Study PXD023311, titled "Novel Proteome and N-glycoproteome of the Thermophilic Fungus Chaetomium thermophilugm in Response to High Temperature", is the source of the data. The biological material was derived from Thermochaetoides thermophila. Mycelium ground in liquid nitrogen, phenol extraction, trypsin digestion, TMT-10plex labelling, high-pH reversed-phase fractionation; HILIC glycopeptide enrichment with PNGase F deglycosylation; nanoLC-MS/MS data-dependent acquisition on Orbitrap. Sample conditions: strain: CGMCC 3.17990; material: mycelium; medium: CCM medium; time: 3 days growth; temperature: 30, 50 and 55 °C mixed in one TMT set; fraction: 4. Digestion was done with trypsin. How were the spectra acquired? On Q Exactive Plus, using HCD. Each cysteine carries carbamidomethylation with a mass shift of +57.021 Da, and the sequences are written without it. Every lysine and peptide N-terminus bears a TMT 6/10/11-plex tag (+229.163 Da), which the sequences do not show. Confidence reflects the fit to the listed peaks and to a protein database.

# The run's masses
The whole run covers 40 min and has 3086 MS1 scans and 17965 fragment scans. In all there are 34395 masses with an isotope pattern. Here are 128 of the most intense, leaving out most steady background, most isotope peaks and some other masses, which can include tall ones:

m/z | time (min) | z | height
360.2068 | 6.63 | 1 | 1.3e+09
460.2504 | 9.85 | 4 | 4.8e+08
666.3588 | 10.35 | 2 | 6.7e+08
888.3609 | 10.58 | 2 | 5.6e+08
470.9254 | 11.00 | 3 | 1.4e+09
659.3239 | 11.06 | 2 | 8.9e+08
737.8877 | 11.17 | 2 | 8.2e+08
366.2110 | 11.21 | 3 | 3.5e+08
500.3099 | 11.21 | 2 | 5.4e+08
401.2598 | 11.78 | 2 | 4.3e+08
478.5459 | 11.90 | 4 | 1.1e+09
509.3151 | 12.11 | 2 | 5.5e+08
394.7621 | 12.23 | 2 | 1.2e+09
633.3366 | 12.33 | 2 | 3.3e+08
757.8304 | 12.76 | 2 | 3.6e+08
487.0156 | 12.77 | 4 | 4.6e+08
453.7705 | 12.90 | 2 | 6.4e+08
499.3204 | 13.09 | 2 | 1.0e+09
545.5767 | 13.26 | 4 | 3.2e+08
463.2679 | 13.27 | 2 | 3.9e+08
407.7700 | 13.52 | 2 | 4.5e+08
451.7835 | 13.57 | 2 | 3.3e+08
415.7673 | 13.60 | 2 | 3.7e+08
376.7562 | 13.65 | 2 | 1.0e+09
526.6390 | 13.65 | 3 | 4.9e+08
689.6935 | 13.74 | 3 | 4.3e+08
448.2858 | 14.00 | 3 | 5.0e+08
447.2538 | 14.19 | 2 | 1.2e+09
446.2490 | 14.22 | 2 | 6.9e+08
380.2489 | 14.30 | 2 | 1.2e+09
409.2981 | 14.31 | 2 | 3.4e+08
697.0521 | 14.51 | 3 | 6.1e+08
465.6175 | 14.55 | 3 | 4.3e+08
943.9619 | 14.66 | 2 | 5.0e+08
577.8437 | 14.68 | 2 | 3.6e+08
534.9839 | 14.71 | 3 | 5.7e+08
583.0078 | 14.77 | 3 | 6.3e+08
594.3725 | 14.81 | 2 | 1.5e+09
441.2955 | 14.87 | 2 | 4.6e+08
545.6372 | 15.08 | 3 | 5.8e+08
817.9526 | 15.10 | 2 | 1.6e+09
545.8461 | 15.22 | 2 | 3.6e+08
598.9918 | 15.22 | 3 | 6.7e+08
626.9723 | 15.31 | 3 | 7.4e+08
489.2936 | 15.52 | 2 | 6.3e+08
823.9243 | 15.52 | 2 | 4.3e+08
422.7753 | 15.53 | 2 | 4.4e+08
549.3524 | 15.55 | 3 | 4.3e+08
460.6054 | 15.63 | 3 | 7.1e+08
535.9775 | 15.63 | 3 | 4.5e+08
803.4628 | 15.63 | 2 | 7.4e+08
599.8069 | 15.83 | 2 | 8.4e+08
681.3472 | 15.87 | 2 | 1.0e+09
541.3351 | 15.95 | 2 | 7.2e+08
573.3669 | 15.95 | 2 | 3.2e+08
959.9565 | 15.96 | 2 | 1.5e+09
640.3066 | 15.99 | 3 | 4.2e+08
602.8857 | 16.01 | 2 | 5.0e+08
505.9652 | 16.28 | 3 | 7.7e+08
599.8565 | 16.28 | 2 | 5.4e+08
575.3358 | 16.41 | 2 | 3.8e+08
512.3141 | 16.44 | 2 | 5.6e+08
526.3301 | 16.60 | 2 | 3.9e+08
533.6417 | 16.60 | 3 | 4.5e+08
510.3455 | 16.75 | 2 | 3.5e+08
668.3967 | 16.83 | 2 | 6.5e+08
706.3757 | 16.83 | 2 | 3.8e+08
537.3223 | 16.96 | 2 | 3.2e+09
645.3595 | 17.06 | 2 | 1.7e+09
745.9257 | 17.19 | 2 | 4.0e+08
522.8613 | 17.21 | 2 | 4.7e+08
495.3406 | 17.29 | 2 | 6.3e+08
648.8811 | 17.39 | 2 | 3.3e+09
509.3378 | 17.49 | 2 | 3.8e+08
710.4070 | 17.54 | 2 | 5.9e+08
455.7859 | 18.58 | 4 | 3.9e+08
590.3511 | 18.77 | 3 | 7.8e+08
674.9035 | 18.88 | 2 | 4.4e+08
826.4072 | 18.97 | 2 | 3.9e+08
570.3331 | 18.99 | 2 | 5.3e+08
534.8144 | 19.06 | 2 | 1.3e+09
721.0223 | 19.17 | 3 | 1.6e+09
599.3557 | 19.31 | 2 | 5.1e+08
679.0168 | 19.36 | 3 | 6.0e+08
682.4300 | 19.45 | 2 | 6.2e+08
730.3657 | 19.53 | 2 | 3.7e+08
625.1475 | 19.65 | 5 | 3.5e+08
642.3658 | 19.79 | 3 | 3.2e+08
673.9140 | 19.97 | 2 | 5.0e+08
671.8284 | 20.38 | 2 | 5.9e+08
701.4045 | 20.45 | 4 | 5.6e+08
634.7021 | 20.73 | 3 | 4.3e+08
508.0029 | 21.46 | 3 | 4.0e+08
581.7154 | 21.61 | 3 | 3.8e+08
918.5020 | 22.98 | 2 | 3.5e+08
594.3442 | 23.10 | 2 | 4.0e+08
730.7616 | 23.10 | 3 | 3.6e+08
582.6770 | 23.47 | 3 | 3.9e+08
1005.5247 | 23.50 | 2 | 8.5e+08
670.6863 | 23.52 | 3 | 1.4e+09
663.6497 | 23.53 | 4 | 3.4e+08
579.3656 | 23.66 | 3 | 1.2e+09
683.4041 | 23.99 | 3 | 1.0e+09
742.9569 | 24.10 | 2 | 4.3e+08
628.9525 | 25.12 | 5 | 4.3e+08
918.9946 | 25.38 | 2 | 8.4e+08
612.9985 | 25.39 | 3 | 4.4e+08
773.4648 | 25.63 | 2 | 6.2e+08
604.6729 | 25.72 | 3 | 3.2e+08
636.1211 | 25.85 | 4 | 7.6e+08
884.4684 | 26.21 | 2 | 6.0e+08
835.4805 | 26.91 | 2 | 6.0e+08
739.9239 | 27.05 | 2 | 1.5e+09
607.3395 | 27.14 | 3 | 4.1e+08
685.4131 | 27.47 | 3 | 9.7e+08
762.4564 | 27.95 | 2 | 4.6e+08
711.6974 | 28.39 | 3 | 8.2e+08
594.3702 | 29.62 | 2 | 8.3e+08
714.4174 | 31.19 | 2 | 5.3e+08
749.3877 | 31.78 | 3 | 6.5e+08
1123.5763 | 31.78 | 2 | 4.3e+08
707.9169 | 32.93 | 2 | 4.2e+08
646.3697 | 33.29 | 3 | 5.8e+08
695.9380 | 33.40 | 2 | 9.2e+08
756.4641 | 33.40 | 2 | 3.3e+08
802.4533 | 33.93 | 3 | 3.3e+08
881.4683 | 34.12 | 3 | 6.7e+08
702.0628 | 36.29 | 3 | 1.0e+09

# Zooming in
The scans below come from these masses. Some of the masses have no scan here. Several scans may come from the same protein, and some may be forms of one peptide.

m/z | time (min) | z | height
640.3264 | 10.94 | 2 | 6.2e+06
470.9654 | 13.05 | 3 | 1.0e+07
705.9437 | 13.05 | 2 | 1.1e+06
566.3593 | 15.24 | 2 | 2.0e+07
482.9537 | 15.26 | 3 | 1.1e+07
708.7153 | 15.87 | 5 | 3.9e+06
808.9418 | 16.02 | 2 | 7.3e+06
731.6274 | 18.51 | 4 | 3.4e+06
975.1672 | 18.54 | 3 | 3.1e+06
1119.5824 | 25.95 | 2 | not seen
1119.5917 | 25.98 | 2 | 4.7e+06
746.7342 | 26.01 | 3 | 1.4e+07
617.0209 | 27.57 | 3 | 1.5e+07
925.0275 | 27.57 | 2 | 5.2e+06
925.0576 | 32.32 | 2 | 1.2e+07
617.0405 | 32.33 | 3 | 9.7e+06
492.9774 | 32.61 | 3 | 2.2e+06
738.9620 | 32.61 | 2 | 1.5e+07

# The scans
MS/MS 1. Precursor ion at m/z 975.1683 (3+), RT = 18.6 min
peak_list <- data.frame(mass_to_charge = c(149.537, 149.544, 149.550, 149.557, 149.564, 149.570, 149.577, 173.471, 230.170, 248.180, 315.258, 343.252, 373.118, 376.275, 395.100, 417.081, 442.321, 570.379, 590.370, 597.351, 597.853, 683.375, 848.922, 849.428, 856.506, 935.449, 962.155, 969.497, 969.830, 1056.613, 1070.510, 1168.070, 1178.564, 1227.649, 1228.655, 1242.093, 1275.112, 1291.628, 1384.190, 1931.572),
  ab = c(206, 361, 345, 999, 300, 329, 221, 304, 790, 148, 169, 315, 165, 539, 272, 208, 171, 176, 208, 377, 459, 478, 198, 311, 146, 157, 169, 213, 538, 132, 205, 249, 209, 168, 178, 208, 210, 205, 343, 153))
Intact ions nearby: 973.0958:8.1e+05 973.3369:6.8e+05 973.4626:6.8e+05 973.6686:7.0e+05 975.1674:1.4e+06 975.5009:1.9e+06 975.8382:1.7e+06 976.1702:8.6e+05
Top hit: LVGASQAAQGDSEDGDKMDVDK - 90%
Source protein: Replication factor C subunit 2 (CTHT_0009490, G0S0C1, Chaetomium thermophilum)
Fragment assignments: 230.170 cleaved tag | 315.258 a1 | 343.252 b1 | 376.275 y1 | 442.321 b2 | 570.379 b4 | 590.370 y3 | 597.351 y6²⁺ | 597.853 y6²⁺ isotope | 683.375 y8²⁺ | 848.922 y11²⁺ | 849.428 y11²⁺ isotope | 856.506 b7 | 969.497 prec-NH3³⁺ | 969.830 prec-NH3³⁺ isotope | 1227.649 b11 | 1228.655 b11 isotope

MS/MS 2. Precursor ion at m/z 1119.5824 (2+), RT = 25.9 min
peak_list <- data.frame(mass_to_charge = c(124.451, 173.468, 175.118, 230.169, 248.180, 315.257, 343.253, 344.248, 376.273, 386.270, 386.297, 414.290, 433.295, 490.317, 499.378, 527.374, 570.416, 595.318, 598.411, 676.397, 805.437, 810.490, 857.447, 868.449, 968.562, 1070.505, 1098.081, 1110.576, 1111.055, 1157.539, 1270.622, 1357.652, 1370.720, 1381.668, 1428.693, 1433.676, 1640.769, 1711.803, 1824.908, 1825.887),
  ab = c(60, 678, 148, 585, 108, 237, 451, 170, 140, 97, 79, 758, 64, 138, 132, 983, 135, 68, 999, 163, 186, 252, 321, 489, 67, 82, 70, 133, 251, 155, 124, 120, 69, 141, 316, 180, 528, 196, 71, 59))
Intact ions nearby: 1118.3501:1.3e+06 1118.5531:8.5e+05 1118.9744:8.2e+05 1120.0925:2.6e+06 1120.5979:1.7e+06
Top hit: LALAPDASLSSDTATAYSVR - 90%
Source protein: Dolichyl-diphosphooligosaccharide--protein glycosyltransferase subunit WBP1 (CTHT_0008130, G0RZZ1, Chaetomium thermophilum)
Fragment assignments: 175.118 y1 | 230.169 cleaved tag | 315.257 a1 | 343.253 b1 | 386.297 a2 | 414.290 b2 | 499.378 a3 | 527.374 b3 | 570.416 a4 | 595.318 y5 | 598.411 b4 | 810.490 b6 | 868.449 y8 | 968.562 b8 | 1070.505 y10 | 1110.576 prec-H2O²⁺ | 1157.539 y11 | 1270.622 y12 | 1357.652 y13 | 1370.720 b12 | 1428.693 y14 | 1640.769 y16 | 1711.803 y17

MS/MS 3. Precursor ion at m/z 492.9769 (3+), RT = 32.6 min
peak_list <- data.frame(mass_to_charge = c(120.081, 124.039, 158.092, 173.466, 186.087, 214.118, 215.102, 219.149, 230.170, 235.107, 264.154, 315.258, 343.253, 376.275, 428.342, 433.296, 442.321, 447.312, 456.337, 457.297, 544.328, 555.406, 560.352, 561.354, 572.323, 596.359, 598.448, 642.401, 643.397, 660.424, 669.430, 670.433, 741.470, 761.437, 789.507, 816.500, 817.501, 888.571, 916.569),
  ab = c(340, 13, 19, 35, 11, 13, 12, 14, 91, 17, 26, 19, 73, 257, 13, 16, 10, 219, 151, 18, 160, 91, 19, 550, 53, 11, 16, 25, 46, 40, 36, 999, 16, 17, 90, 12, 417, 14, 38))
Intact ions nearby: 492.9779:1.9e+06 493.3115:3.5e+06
Top hit: LLVDFVNAK - 99%
Source protein: Dolichyl-diphosphooligosaccharide--protein glycosyltransferase subunit WBP1 (CTHT_0008130, G0RZZ1, Chaetomium thermophilum)
Fragment assignments: 120.081 imm(F) | 158.092 internal-NA-CO | 186.087 internal-NA | 214.118 internal-VN | 215.102 internal-VD | 230.170 cleaved tag | 315.258 a1 | 343.253 b1 | 376.275 y1 | 428.342 a2 | 447.312 y2 | 456.337 b2 | 544.328 y3-NH3 | 555.406 b3 | 561.354 y3 | 643.397 y4-NH3 | 660.424 y4 | 670.433 b4 | 789.507 a5 | 817.501 b5 | 888.571 a6 | 916.569 b6

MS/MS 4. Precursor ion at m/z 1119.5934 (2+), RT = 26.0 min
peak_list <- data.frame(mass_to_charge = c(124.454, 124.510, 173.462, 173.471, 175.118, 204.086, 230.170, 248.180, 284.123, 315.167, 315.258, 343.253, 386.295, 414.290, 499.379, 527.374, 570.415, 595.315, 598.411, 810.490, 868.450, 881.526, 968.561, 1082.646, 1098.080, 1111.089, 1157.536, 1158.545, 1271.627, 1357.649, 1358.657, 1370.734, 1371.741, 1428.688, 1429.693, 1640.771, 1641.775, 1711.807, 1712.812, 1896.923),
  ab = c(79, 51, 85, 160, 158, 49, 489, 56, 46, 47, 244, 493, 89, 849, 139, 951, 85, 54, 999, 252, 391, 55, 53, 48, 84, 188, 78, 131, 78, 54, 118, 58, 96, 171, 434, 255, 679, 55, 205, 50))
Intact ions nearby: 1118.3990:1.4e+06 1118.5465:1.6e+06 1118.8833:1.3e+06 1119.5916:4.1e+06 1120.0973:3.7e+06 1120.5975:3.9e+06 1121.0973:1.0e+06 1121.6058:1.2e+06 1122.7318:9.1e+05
The same precursor as scan 2 and at about the same time. Recurring here: that scan's y1, y5, y8, y11, y13, y14, y16 and y17.
Top hit: LALAPDASLSSDTATAYSVR - 99%
Source protein: Dolichyl-diphosphooligosaccharide--protein glycosyltransferase subunit WBP1 (CTHT_0008130, G0RZZ1, Chaetomium thermophilum)
Fragment assignments: 175.118 y1 | 230.170 cleaved tag | 284.123 internal-APD | 315.258 a1 | 343.253 b1 | 386.295 a2 | 414.290 b2 | 499.379 a3 | 527.374 b3 | 570.415 a4 | 595.315 y5 | 598.411 b4 | 810.490 b6 | 868.450 y8 | 881.526 b7 | 968.561 b8 | 1157.536 y11 | 1357.649 y13 | 1370.734 b12 | 1371.741 b12 isotope | 1428.688 y14 | 1640.771 y16 | 1711.807 y17

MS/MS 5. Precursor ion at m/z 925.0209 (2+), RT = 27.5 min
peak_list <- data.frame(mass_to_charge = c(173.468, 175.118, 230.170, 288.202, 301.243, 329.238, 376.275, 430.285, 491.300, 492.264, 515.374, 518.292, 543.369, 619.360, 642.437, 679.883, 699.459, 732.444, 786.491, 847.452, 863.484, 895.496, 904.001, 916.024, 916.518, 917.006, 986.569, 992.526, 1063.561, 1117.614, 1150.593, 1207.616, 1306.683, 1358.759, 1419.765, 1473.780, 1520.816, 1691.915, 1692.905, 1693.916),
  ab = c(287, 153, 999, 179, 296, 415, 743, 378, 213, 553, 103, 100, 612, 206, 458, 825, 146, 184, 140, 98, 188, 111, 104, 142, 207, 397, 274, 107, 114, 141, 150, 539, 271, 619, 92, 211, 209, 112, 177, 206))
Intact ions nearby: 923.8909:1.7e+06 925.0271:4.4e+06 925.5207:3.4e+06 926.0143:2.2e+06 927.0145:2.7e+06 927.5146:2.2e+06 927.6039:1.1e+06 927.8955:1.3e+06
Top hit: VTLVGSAEMLQDK - 90%
Source protein: Dolichyl-diphosphooligosaccharide--protein glycosyltransferase subunit WBP1 (CTHT_0008130, G0RZZ1, Chaetomium thermophilum)
Fragment assignments: 230.170 cleaved tag | 301.243 a1 | 329.238 b1 | 376.275 y1 | 430.285 b2 | 491.300 y2 | 515.374 a3 | 543.369 b3 | 619.360 y3 | 642.437 b4 | 699.459 b5 | 732.444 y4 | 786.491 b6 | 863.484 y5 | 916.024 prec-H2O²⁺ | 916.518 prec-NH3²⁺ | 986.569 b8 | 992.526 y6 | 1063.561 y7 | 1117.614 b9 | 1150.593 y8 | 1207.616 y9 | 1306.683 y10 | 1358.759 b11 | 1419.765 y11 | 1473.780 b12 | 1520.816 y12

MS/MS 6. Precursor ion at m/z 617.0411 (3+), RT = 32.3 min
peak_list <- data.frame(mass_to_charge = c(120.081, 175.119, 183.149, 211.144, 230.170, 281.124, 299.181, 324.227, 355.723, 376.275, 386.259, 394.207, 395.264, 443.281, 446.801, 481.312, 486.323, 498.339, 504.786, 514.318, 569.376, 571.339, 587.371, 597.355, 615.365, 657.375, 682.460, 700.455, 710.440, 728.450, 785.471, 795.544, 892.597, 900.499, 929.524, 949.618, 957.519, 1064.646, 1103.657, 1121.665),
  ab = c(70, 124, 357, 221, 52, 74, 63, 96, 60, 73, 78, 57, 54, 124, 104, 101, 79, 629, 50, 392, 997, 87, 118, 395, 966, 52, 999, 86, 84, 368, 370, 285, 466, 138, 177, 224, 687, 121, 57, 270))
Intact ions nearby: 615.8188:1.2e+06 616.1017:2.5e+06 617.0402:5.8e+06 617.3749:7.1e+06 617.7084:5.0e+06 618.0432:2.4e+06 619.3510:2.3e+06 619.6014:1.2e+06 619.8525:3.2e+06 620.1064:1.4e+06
Top hit: GVGATLGN[Deamidated]GPLLAPILR - 99%
Source protein: Dolichyl-diphosphooligosaccharide--protein glycosyltransferase subunit WBP1 (CTHT_0008130, G0RZZ1, Chaetomium thermophilum)
Fragment assignments: 175.119 y1 | 183.149 internal-PL-CO | 211.144 internal-PL | 230.170 cleaved tag | 324.227 internal-PLL | 386.259 b2 | 395.264 internal-PLLA | 443.281 b3 | 446.801 y8²⁺ | 481.312 y4-NH3 | 486.323 a4 | 498.339 y4 | 514.318 b4 | 569.376 y5 | 587.371 a5 | 597.355 b5-H2O | 615.365 b5 | 682.460 y6 | 700.455 a6 | 710.440 b6-H2O | 728.450 b6 | 785.471 b7 | 795.544 y7 | 892.597 y8 | 900.499 b8 | 929.524 a9 | 949.618 y9 | 957.519 b9 | 1064.646 y10 | 1121.665 y11

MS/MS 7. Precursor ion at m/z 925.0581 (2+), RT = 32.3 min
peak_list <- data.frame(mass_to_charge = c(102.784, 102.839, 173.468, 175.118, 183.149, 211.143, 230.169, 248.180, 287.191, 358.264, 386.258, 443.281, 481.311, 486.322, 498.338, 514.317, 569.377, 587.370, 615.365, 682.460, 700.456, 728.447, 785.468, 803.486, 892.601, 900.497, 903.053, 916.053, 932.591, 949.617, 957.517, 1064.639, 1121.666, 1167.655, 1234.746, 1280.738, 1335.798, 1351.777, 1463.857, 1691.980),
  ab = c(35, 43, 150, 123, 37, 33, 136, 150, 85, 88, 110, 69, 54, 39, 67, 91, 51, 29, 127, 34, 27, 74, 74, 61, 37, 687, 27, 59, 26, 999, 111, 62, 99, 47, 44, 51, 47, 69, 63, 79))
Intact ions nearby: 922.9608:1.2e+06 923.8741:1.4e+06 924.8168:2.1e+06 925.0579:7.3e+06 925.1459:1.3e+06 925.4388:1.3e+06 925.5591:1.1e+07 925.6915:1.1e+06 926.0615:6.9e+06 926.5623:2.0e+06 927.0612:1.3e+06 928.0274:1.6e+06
Same neutral mass as scan 6, in a different charge state and at about the same time. Recurring here: that scan's y1, y4, y5, y6, y8, y9, y10 and y11.
Top hit: GVGATLGN[Deamidated]GPLLAPILR - 99%
Source protein: Dolichyl-diphosphooligosaccharide--protein glycosyltransferase subunit WBP1 (CTHT_0008130, G0RZZ1, Chaetomium thermophilum)
Fragment assignments: 175.118 y1 | 183.149 internal-PL-CO | 211.143 internal-PL | 230.169 cleaved tag | 287.191 b1 | 358.264 a2 | 386.258 b2 | 443.281 b3 | 481.311 y4-NH3 | 486.322 a4 | 498.338 y4 | 514.317 b4 | 569.377 y5 | 587.370 a5 | 615.365 b5 | 682.460 y6 | 700.456 a6 | 728.447 b6 | 785.468 b7 | 892.601 y8 | 900.497 b8 | 916.053 prec-H2O²⁺ | 932.591 y9-NH3 | 949.617 y9 | 957.517 b9 | 1064.639 y10 | 1121.666 y11 | 1167.655 b11 | 1234.746 y12 | 1280.738 b12 | 1335.798 y13 | 1351.777 b13 | 1463.857 y15

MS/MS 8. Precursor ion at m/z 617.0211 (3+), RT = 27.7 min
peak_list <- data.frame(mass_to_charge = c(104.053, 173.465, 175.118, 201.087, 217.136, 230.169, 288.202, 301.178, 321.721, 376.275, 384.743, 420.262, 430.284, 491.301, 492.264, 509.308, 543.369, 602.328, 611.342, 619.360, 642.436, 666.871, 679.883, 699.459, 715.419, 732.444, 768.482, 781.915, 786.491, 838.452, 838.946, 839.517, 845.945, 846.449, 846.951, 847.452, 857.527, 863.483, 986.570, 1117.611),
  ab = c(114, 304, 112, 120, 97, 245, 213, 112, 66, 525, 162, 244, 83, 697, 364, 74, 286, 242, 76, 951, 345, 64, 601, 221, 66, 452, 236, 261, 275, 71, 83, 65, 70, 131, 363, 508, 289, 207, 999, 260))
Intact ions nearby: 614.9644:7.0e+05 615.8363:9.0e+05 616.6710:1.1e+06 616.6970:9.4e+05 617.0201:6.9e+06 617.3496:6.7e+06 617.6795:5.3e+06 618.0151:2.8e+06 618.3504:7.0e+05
Same neutral mass as scan 5, in a different charge state and at about the same time. Shared peaks include scan 5's b6, b8, b9, y1, y2, y3, y4 and y5.
Top hit: VTLVGSAEMLQDK - 99%
Source protein: Dolichyl-diphosphooligosaccharide--protein glycosyltransferase subunit WBP1 (CTHT_0008130, G0RZZ1, Chaetomium thermophilum)
Fragment assignments: 104.053 imm(M) | 201.087 internal-AE | 230.169 cleaved tag | 301.178 y3-H2O²⁺ | 376.275 y1 | 430.284 b2 | 491.301 y2 | 543.369 b3 | 602.328 y3-NH3 | 611.342 prec-NH3³⁺ | 619.360 y3 | 642.436 b4 | 699.459 b5 | 715.419 y4-NH3 | 732.444 y4 | 768.482 b6-H2O | 786.491 b6 | 839.517 b7-H2O | 857.527 b7 | 863.483 y5 | 986.570 b8 | 1117.611 b9

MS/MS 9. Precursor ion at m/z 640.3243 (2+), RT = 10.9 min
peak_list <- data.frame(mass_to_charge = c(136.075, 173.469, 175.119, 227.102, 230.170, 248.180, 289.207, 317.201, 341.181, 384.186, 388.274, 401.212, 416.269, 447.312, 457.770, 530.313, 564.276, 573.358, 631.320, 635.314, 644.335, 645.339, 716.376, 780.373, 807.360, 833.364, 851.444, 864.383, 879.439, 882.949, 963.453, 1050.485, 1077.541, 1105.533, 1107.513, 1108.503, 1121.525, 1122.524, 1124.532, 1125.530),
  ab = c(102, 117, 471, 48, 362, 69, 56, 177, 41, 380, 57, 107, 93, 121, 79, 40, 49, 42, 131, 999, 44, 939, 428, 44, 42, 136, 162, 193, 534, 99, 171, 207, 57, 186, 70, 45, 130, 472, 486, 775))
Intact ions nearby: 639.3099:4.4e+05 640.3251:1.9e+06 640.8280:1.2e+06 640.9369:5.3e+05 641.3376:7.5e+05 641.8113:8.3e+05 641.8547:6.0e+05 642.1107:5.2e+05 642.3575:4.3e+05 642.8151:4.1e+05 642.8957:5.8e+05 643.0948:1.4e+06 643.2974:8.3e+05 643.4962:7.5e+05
Top hit: SVGGDAYPER - 99%
Source protein: ABC transporter domain-containing protein (CTHT_0061890, G0SFF8, Chaetomium thermophilum)
Fragment assignments: 136.075 imm(Y) | 175.119 y1 | 227.102 internal-PE | 230.170 cleaved tag | 289.207 a1 | 317.201 b1 | 384.186 y3-NH3 | 388.274 a2 | 401.212 y3 | 416.269 b2 | 530.313 b4 | 564.276 y4 | 631.320 prec-H2O²⁺ | 635.314 y5 | 645.339 b5 | 716.376 b6 | 807.360 y7 | 851.444 a7 | 864.383 y8 | 879.439 b7 | 963.453 y9 | 1077.541 a9 | 1105.533 b9

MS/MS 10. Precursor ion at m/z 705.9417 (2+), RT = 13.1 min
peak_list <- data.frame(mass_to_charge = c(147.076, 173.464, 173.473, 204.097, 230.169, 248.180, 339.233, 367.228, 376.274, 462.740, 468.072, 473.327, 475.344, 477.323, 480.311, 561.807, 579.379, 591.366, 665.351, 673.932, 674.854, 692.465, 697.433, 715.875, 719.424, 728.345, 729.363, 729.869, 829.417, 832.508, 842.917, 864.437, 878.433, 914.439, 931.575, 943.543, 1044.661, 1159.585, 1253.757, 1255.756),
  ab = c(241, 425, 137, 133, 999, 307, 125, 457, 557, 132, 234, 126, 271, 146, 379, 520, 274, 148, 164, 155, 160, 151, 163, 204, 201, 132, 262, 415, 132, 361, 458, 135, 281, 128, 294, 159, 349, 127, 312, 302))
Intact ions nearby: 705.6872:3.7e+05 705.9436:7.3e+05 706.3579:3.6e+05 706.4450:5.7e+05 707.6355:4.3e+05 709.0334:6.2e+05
Top hit: HLVIQNTK - 99%
Source protein: Putative autophagy protein (CTHT_0002060, G0RZ84, Chaetomium thermophilum)
Fragment assignments: 230.169 cleaved tag | 339.233 a1 | 367.228 b1 | 376.274 y1 | 477.323 y2 | 480.311 b2 | 579.379 b3 | 591.366 y3 | 692.465 b4 | 697.433 prec-NH3²⁺ | 719.424 y4 | 832.508 y5 | 931.575 y6 | 1044.661 y7

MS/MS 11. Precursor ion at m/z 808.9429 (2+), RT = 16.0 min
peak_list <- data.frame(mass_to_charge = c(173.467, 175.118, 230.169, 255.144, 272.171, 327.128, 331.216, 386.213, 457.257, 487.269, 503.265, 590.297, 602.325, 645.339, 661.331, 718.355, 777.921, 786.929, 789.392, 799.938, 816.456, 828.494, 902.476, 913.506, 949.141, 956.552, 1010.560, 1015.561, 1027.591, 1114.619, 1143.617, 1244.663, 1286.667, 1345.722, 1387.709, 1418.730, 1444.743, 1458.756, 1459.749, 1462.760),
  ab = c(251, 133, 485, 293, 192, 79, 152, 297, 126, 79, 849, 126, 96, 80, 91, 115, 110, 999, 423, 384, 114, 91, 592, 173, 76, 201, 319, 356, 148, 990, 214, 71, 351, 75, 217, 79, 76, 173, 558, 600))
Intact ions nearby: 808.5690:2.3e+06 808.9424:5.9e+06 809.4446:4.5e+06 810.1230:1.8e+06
Top hit: TGDSAGALIQTTPR - 99%
Source protein: Anaphase-promoting complex subunit 4-like WD40 domain-containing protein (CTHT_0047230, G0S9U7, Chaetomium thermophilum)
Fragment assignments: 175.118 y1 | 230.169 cleaved tag | 255.144 y2-NH3 | 272.171 y2 | 331.216 b1 | 503.265 b3 | 590.297 b4 | 602.325 y5 | 661.331 b5 | 718.355 b6 | 789.392 b7 | 799.938 prec-H2O²⁺ | 828.494 y7 | 902.476 b8 | 956.552 y9 | 1010.560 y10-NH3 | 1015.561 b9 | 1027.591 y10 | 1114.619 y11 | 1143.617 b10 | 1244.663 b11 | 1286.667 y13 | 1345.722 b12

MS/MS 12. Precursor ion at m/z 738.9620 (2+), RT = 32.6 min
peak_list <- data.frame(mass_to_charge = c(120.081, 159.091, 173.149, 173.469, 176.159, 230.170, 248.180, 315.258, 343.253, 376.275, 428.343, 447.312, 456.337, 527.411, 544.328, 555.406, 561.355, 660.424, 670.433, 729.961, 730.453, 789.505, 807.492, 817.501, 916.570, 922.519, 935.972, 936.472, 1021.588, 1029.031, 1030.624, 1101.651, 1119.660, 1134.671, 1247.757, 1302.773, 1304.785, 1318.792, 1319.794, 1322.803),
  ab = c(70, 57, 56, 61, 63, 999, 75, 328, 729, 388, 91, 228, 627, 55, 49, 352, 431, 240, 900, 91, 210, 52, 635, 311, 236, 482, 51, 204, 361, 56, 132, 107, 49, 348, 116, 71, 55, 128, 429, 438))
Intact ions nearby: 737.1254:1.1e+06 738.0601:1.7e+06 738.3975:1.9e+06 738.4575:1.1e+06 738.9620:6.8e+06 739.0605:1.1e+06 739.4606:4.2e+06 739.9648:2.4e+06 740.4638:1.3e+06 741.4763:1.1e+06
Same neutral mass as scan 3, in a different charge state and at about the same time. Recurring here: scan 3's b3, b4, b5, b6, y1, y2, y3 and y4.
Top hit: LLVDFVNAK - 99%
Source protein: Dolichyl-diphosphooligosaccharide--protein glycosyltransferase subunit WBP1 (CTHT_0008130, G0RZZ1, Chaetomium thermophilum)
Fragment assignments: 120.081 imm(F) | 230.170 cleaved tag | 315.258 a1 | 343.253 b1 | 376.275 y1 | 428.343 a2 | 447.312 y2 | 456.337 b2 | 527.411 a3 | 544.328 y3-NH3 | 555.406 b3 | 561.355 y3 | 660.424 y4 | 670.433 b4 | 729.961 prec-H2O²⁺ | 730.453 prec-NH3²⁺ | 789.505 a5 | 807.492 y5 | 817.501 b5 | 916.570 b6 | 922.519 y6 | 1021.588 y7 | 1101.651 b8 | 1134.671 y8

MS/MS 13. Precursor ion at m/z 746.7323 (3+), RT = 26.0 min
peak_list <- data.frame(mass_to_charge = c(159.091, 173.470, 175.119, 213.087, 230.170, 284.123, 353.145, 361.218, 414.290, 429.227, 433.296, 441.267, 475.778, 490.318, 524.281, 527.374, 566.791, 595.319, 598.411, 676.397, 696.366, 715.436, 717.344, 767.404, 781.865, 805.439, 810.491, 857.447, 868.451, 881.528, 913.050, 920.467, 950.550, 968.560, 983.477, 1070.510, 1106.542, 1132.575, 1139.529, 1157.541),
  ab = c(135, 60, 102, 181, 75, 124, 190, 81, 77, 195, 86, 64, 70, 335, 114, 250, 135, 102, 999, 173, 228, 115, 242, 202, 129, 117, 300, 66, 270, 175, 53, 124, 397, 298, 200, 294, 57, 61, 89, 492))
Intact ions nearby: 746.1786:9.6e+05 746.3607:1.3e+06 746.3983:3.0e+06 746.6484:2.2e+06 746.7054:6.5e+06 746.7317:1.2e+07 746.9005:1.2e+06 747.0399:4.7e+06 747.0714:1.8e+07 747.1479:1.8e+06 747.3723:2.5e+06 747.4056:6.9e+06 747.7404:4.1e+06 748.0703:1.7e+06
The same neutral mass as scan 4, at another charge and at about the same time. The peaks in common include that scan's b4, b6, b7, b8, y1, y5, y8 and y11.
Top hit: LALAPDASLSSDTATAYSVR - 99%
Source protein: Dolichyl-diphosphooligosaccharide--protein glycosyltransferase subunit WBP1 (CTHT_0008130, G0RZZ1, Chaetomium thermophilum)
Fragment assignments: 175.119 y1 | 213.087 internal-PD | 230.170 cleaved tag | 284.123 internal-APD | 361.218 y3 | 414.290 b2 | 524.281 y4 | 527.374 b3 | 595.319 y5 | 598.411 b4 | 696.366 y6 | 767.404 y7 | 810.491 b6 | 868.451 y8 | 881.528 b7 | 950.550 b8-H2O | 968.560 b8 | 983.477 y9 | 1070.510 y10 | 1139.529 y11-H2O | 1157.541 y11

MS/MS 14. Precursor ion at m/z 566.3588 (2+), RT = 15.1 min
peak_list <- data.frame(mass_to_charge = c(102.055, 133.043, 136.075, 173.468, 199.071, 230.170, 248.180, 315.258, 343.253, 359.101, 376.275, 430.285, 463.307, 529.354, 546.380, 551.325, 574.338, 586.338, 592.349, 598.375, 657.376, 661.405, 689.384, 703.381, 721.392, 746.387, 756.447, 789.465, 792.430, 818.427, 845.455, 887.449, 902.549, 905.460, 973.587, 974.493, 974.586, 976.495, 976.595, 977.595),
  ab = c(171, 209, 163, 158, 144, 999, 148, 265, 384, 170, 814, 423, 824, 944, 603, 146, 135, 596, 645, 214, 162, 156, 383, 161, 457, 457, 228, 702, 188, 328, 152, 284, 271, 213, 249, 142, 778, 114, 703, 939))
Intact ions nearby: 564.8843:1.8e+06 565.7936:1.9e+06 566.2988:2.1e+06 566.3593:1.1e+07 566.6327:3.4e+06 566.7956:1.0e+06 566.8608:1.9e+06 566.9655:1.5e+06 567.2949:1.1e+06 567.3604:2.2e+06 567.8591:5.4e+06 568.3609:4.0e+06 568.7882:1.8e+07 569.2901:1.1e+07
Top hit: IGADAVK - 99%
Source protein: Deoxyhypusine synthase (CTHT_0015690, G0S220, Chaetomium thermophilum)
Fragment assignments: 230.170 cleaved tag | 315.258 a1 | 343.253 b1 | 376.275 y1 | 529.354 y3-NH3 | 546.380 y3 | 586.338 b4 | 657.376 b5 | 661.405 y4 | 756.447 b6 | 789.465 y6

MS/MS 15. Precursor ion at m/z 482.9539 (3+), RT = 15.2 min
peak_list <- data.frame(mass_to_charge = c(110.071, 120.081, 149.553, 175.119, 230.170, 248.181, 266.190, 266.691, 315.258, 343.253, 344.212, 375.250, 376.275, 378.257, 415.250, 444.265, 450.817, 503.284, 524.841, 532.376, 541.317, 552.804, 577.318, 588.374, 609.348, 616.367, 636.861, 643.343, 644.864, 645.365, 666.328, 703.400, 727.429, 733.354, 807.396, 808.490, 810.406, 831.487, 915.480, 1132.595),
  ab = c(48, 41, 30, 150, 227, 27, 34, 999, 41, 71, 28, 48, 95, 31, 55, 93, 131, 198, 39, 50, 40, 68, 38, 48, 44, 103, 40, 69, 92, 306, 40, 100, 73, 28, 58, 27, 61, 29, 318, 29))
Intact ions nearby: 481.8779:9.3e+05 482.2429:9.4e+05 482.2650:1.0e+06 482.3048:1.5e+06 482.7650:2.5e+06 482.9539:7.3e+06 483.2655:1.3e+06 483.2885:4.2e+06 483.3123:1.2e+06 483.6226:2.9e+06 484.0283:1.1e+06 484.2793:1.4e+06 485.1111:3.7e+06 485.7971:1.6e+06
Top hit: LCISPDKR - 99%
Source protein: Target of rapamycin complex subunit LST8 (CTHT_0062750, G0SE76, Chaetomium thermophilum)
Fragment assignments: 175.119 y1 | 230.170 cleaved tag | 266.691 y2²⁺ | 315.258 a1 | 343.253 b1 | 503.284 b2 | 532.376 y2 | 552.804 y7²⁺ | 588.374 a3 | 616.367 b3 | 703.400 b4 | 727.429 y4-NH3 | 831.487 y5 | 915.480 b6

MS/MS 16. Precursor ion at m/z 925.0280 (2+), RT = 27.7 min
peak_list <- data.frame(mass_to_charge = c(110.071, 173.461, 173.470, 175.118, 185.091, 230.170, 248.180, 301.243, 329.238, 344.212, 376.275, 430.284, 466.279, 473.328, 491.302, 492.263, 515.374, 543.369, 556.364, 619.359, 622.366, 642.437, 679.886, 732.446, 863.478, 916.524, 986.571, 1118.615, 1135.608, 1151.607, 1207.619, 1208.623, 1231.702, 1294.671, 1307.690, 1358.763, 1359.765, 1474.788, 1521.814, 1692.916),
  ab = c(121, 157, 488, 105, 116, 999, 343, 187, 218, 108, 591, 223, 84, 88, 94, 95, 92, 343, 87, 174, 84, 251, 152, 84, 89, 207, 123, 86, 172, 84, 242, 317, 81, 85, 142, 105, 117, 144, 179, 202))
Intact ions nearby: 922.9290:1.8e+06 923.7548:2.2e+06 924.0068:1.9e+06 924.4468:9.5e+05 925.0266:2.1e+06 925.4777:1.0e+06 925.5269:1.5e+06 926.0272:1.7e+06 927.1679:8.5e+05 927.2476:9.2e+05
Same neutral mass as scan 8, in a different charge state and at about the same time. The peaks in common include that scan's b3, b4, b8, y1, y2, y3, y4 and y5.
Top hit: VTLVGSAEMLQDK - 99%
Source protein: Dolichyl-diphosphooligosaccharide--protein glycosyltransferase subunit WBP1 (CTHT_0008130, G0RZZ1, Chaetomium thermophilum)
Fragment assignments: 230.170 cleaved tag | 301.243 a1 | 329.238 b1 | 376.275 y1 | 430.284 b2 | 491.302 y2 | 515.374 a3 | 543.369 b3 | 619.359 y3 | 642.437 b4 | 732.446 y4 | 863.478 y5 | 986.571 b8 | 1207.619 y9 | 1208.623 y9 isotope | 1358.763 b11 | 1359.765 b11 isotope

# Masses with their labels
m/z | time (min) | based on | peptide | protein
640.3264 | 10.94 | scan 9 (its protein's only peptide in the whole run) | SVGGDAYPER | ABC transporter domain-containing protein (G0SFF8) (rests on one peptide)
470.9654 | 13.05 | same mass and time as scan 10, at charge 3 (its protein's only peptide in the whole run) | HLVIQNTK | Putative autophagy protein (G0RZ84) (rests on one peptide)
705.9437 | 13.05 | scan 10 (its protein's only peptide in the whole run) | HLVIQNTK | Putative autophagy protein (G0RZ84) (rests on one peptide)
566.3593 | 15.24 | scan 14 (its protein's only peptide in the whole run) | IGADAVK | Deoxyhypusine synthase (G0S220) (rests on one peptide)
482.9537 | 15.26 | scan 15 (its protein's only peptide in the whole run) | LCISPDKR | Target of rapamycin complex subunit LST8 (G0SE76) (rests on one peptide)
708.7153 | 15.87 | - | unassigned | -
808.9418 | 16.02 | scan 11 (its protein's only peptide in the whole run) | TGDSAGALIQTTPR | Anaphase-promoting complex subunit 4-like WD40 domain-containing protein (G0S9U7) (rests on one peptide)
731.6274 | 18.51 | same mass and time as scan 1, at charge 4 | LVGASQAAQGDSEDGDKMDVDK | Replication factor C subunit 2 (G0S0C1)
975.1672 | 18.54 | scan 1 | LVGASQAAQGDSEDGDKMDVDK | Replication factor C subunit 2 (G0S0C1)
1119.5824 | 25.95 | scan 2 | LALAPDASLSSDTATAYSVR | Dolichyl-diphosphooligosaccharide--protein glycosyltransferase subunit WBP1 (G0RZZ1)
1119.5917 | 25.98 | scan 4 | LALAPDASLSSDTATAYSVR | Dolichyl-diphosphooligosaccharide--protein glycosyltransferase subunit WBP1 (G0RZZ1)
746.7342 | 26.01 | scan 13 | LALAPDASLSSDTATAYSVR | Dolichyl-diphosphooligosaccharide--protein glycosyltransferase subunit WBP1 (G0RZZ1)
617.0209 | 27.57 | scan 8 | VTLVGSAEMLQDK | Dolichyl-diphosphooligosaccharide--protein glycosyltransferase subunit WBP1 (G0RZZ1)
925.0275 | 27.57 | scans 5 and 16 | VTLVGSAEMLQDK | Dolichyl-diphosphooligosaccharide--protein glycosyltransferase subunit WBP1 (G0RZZ1)
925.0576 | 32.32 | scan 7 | GVGATLGN[Deamidated]GPLLAPILR | Dolichyl-diphosphooligosaccharide--protein glycosyltransferase subunit WBP1 (G0RZZ1)
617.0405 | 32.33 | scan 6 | GVGATLGN[Deamidated]GPLLAPILR | Dolichyl-diphosphooligosaccharide--protein glycosyltransferase subunit WBP1 (G0RZZ1)
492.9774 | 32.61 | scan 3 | LLVDFVNAK | Dolichyl-diphosphooligosaccharide--protein glycosyltransferase subunit WBP1 (G0RZZ1)
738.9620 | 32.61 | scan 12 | LLVDFVNAK | Dolichyl-diphosphooligosaccharide--protein glycosyltransferase subunit WBP1 (G0RZZ1)

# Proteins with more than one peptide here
- Scans 2, 3, 4, 5, 6, 7, 8, 12, 13 and 16: 4 peptides of Dolichyl-diphosphooligosaccharide--protein glycosyltransferase subunit WBP1 (CTHT_0008130, G0RZZ1, Chaetomium thermophilum). These scans cover residues 100-108, 196-212, 253-265 and 370-389 of its 476 residues.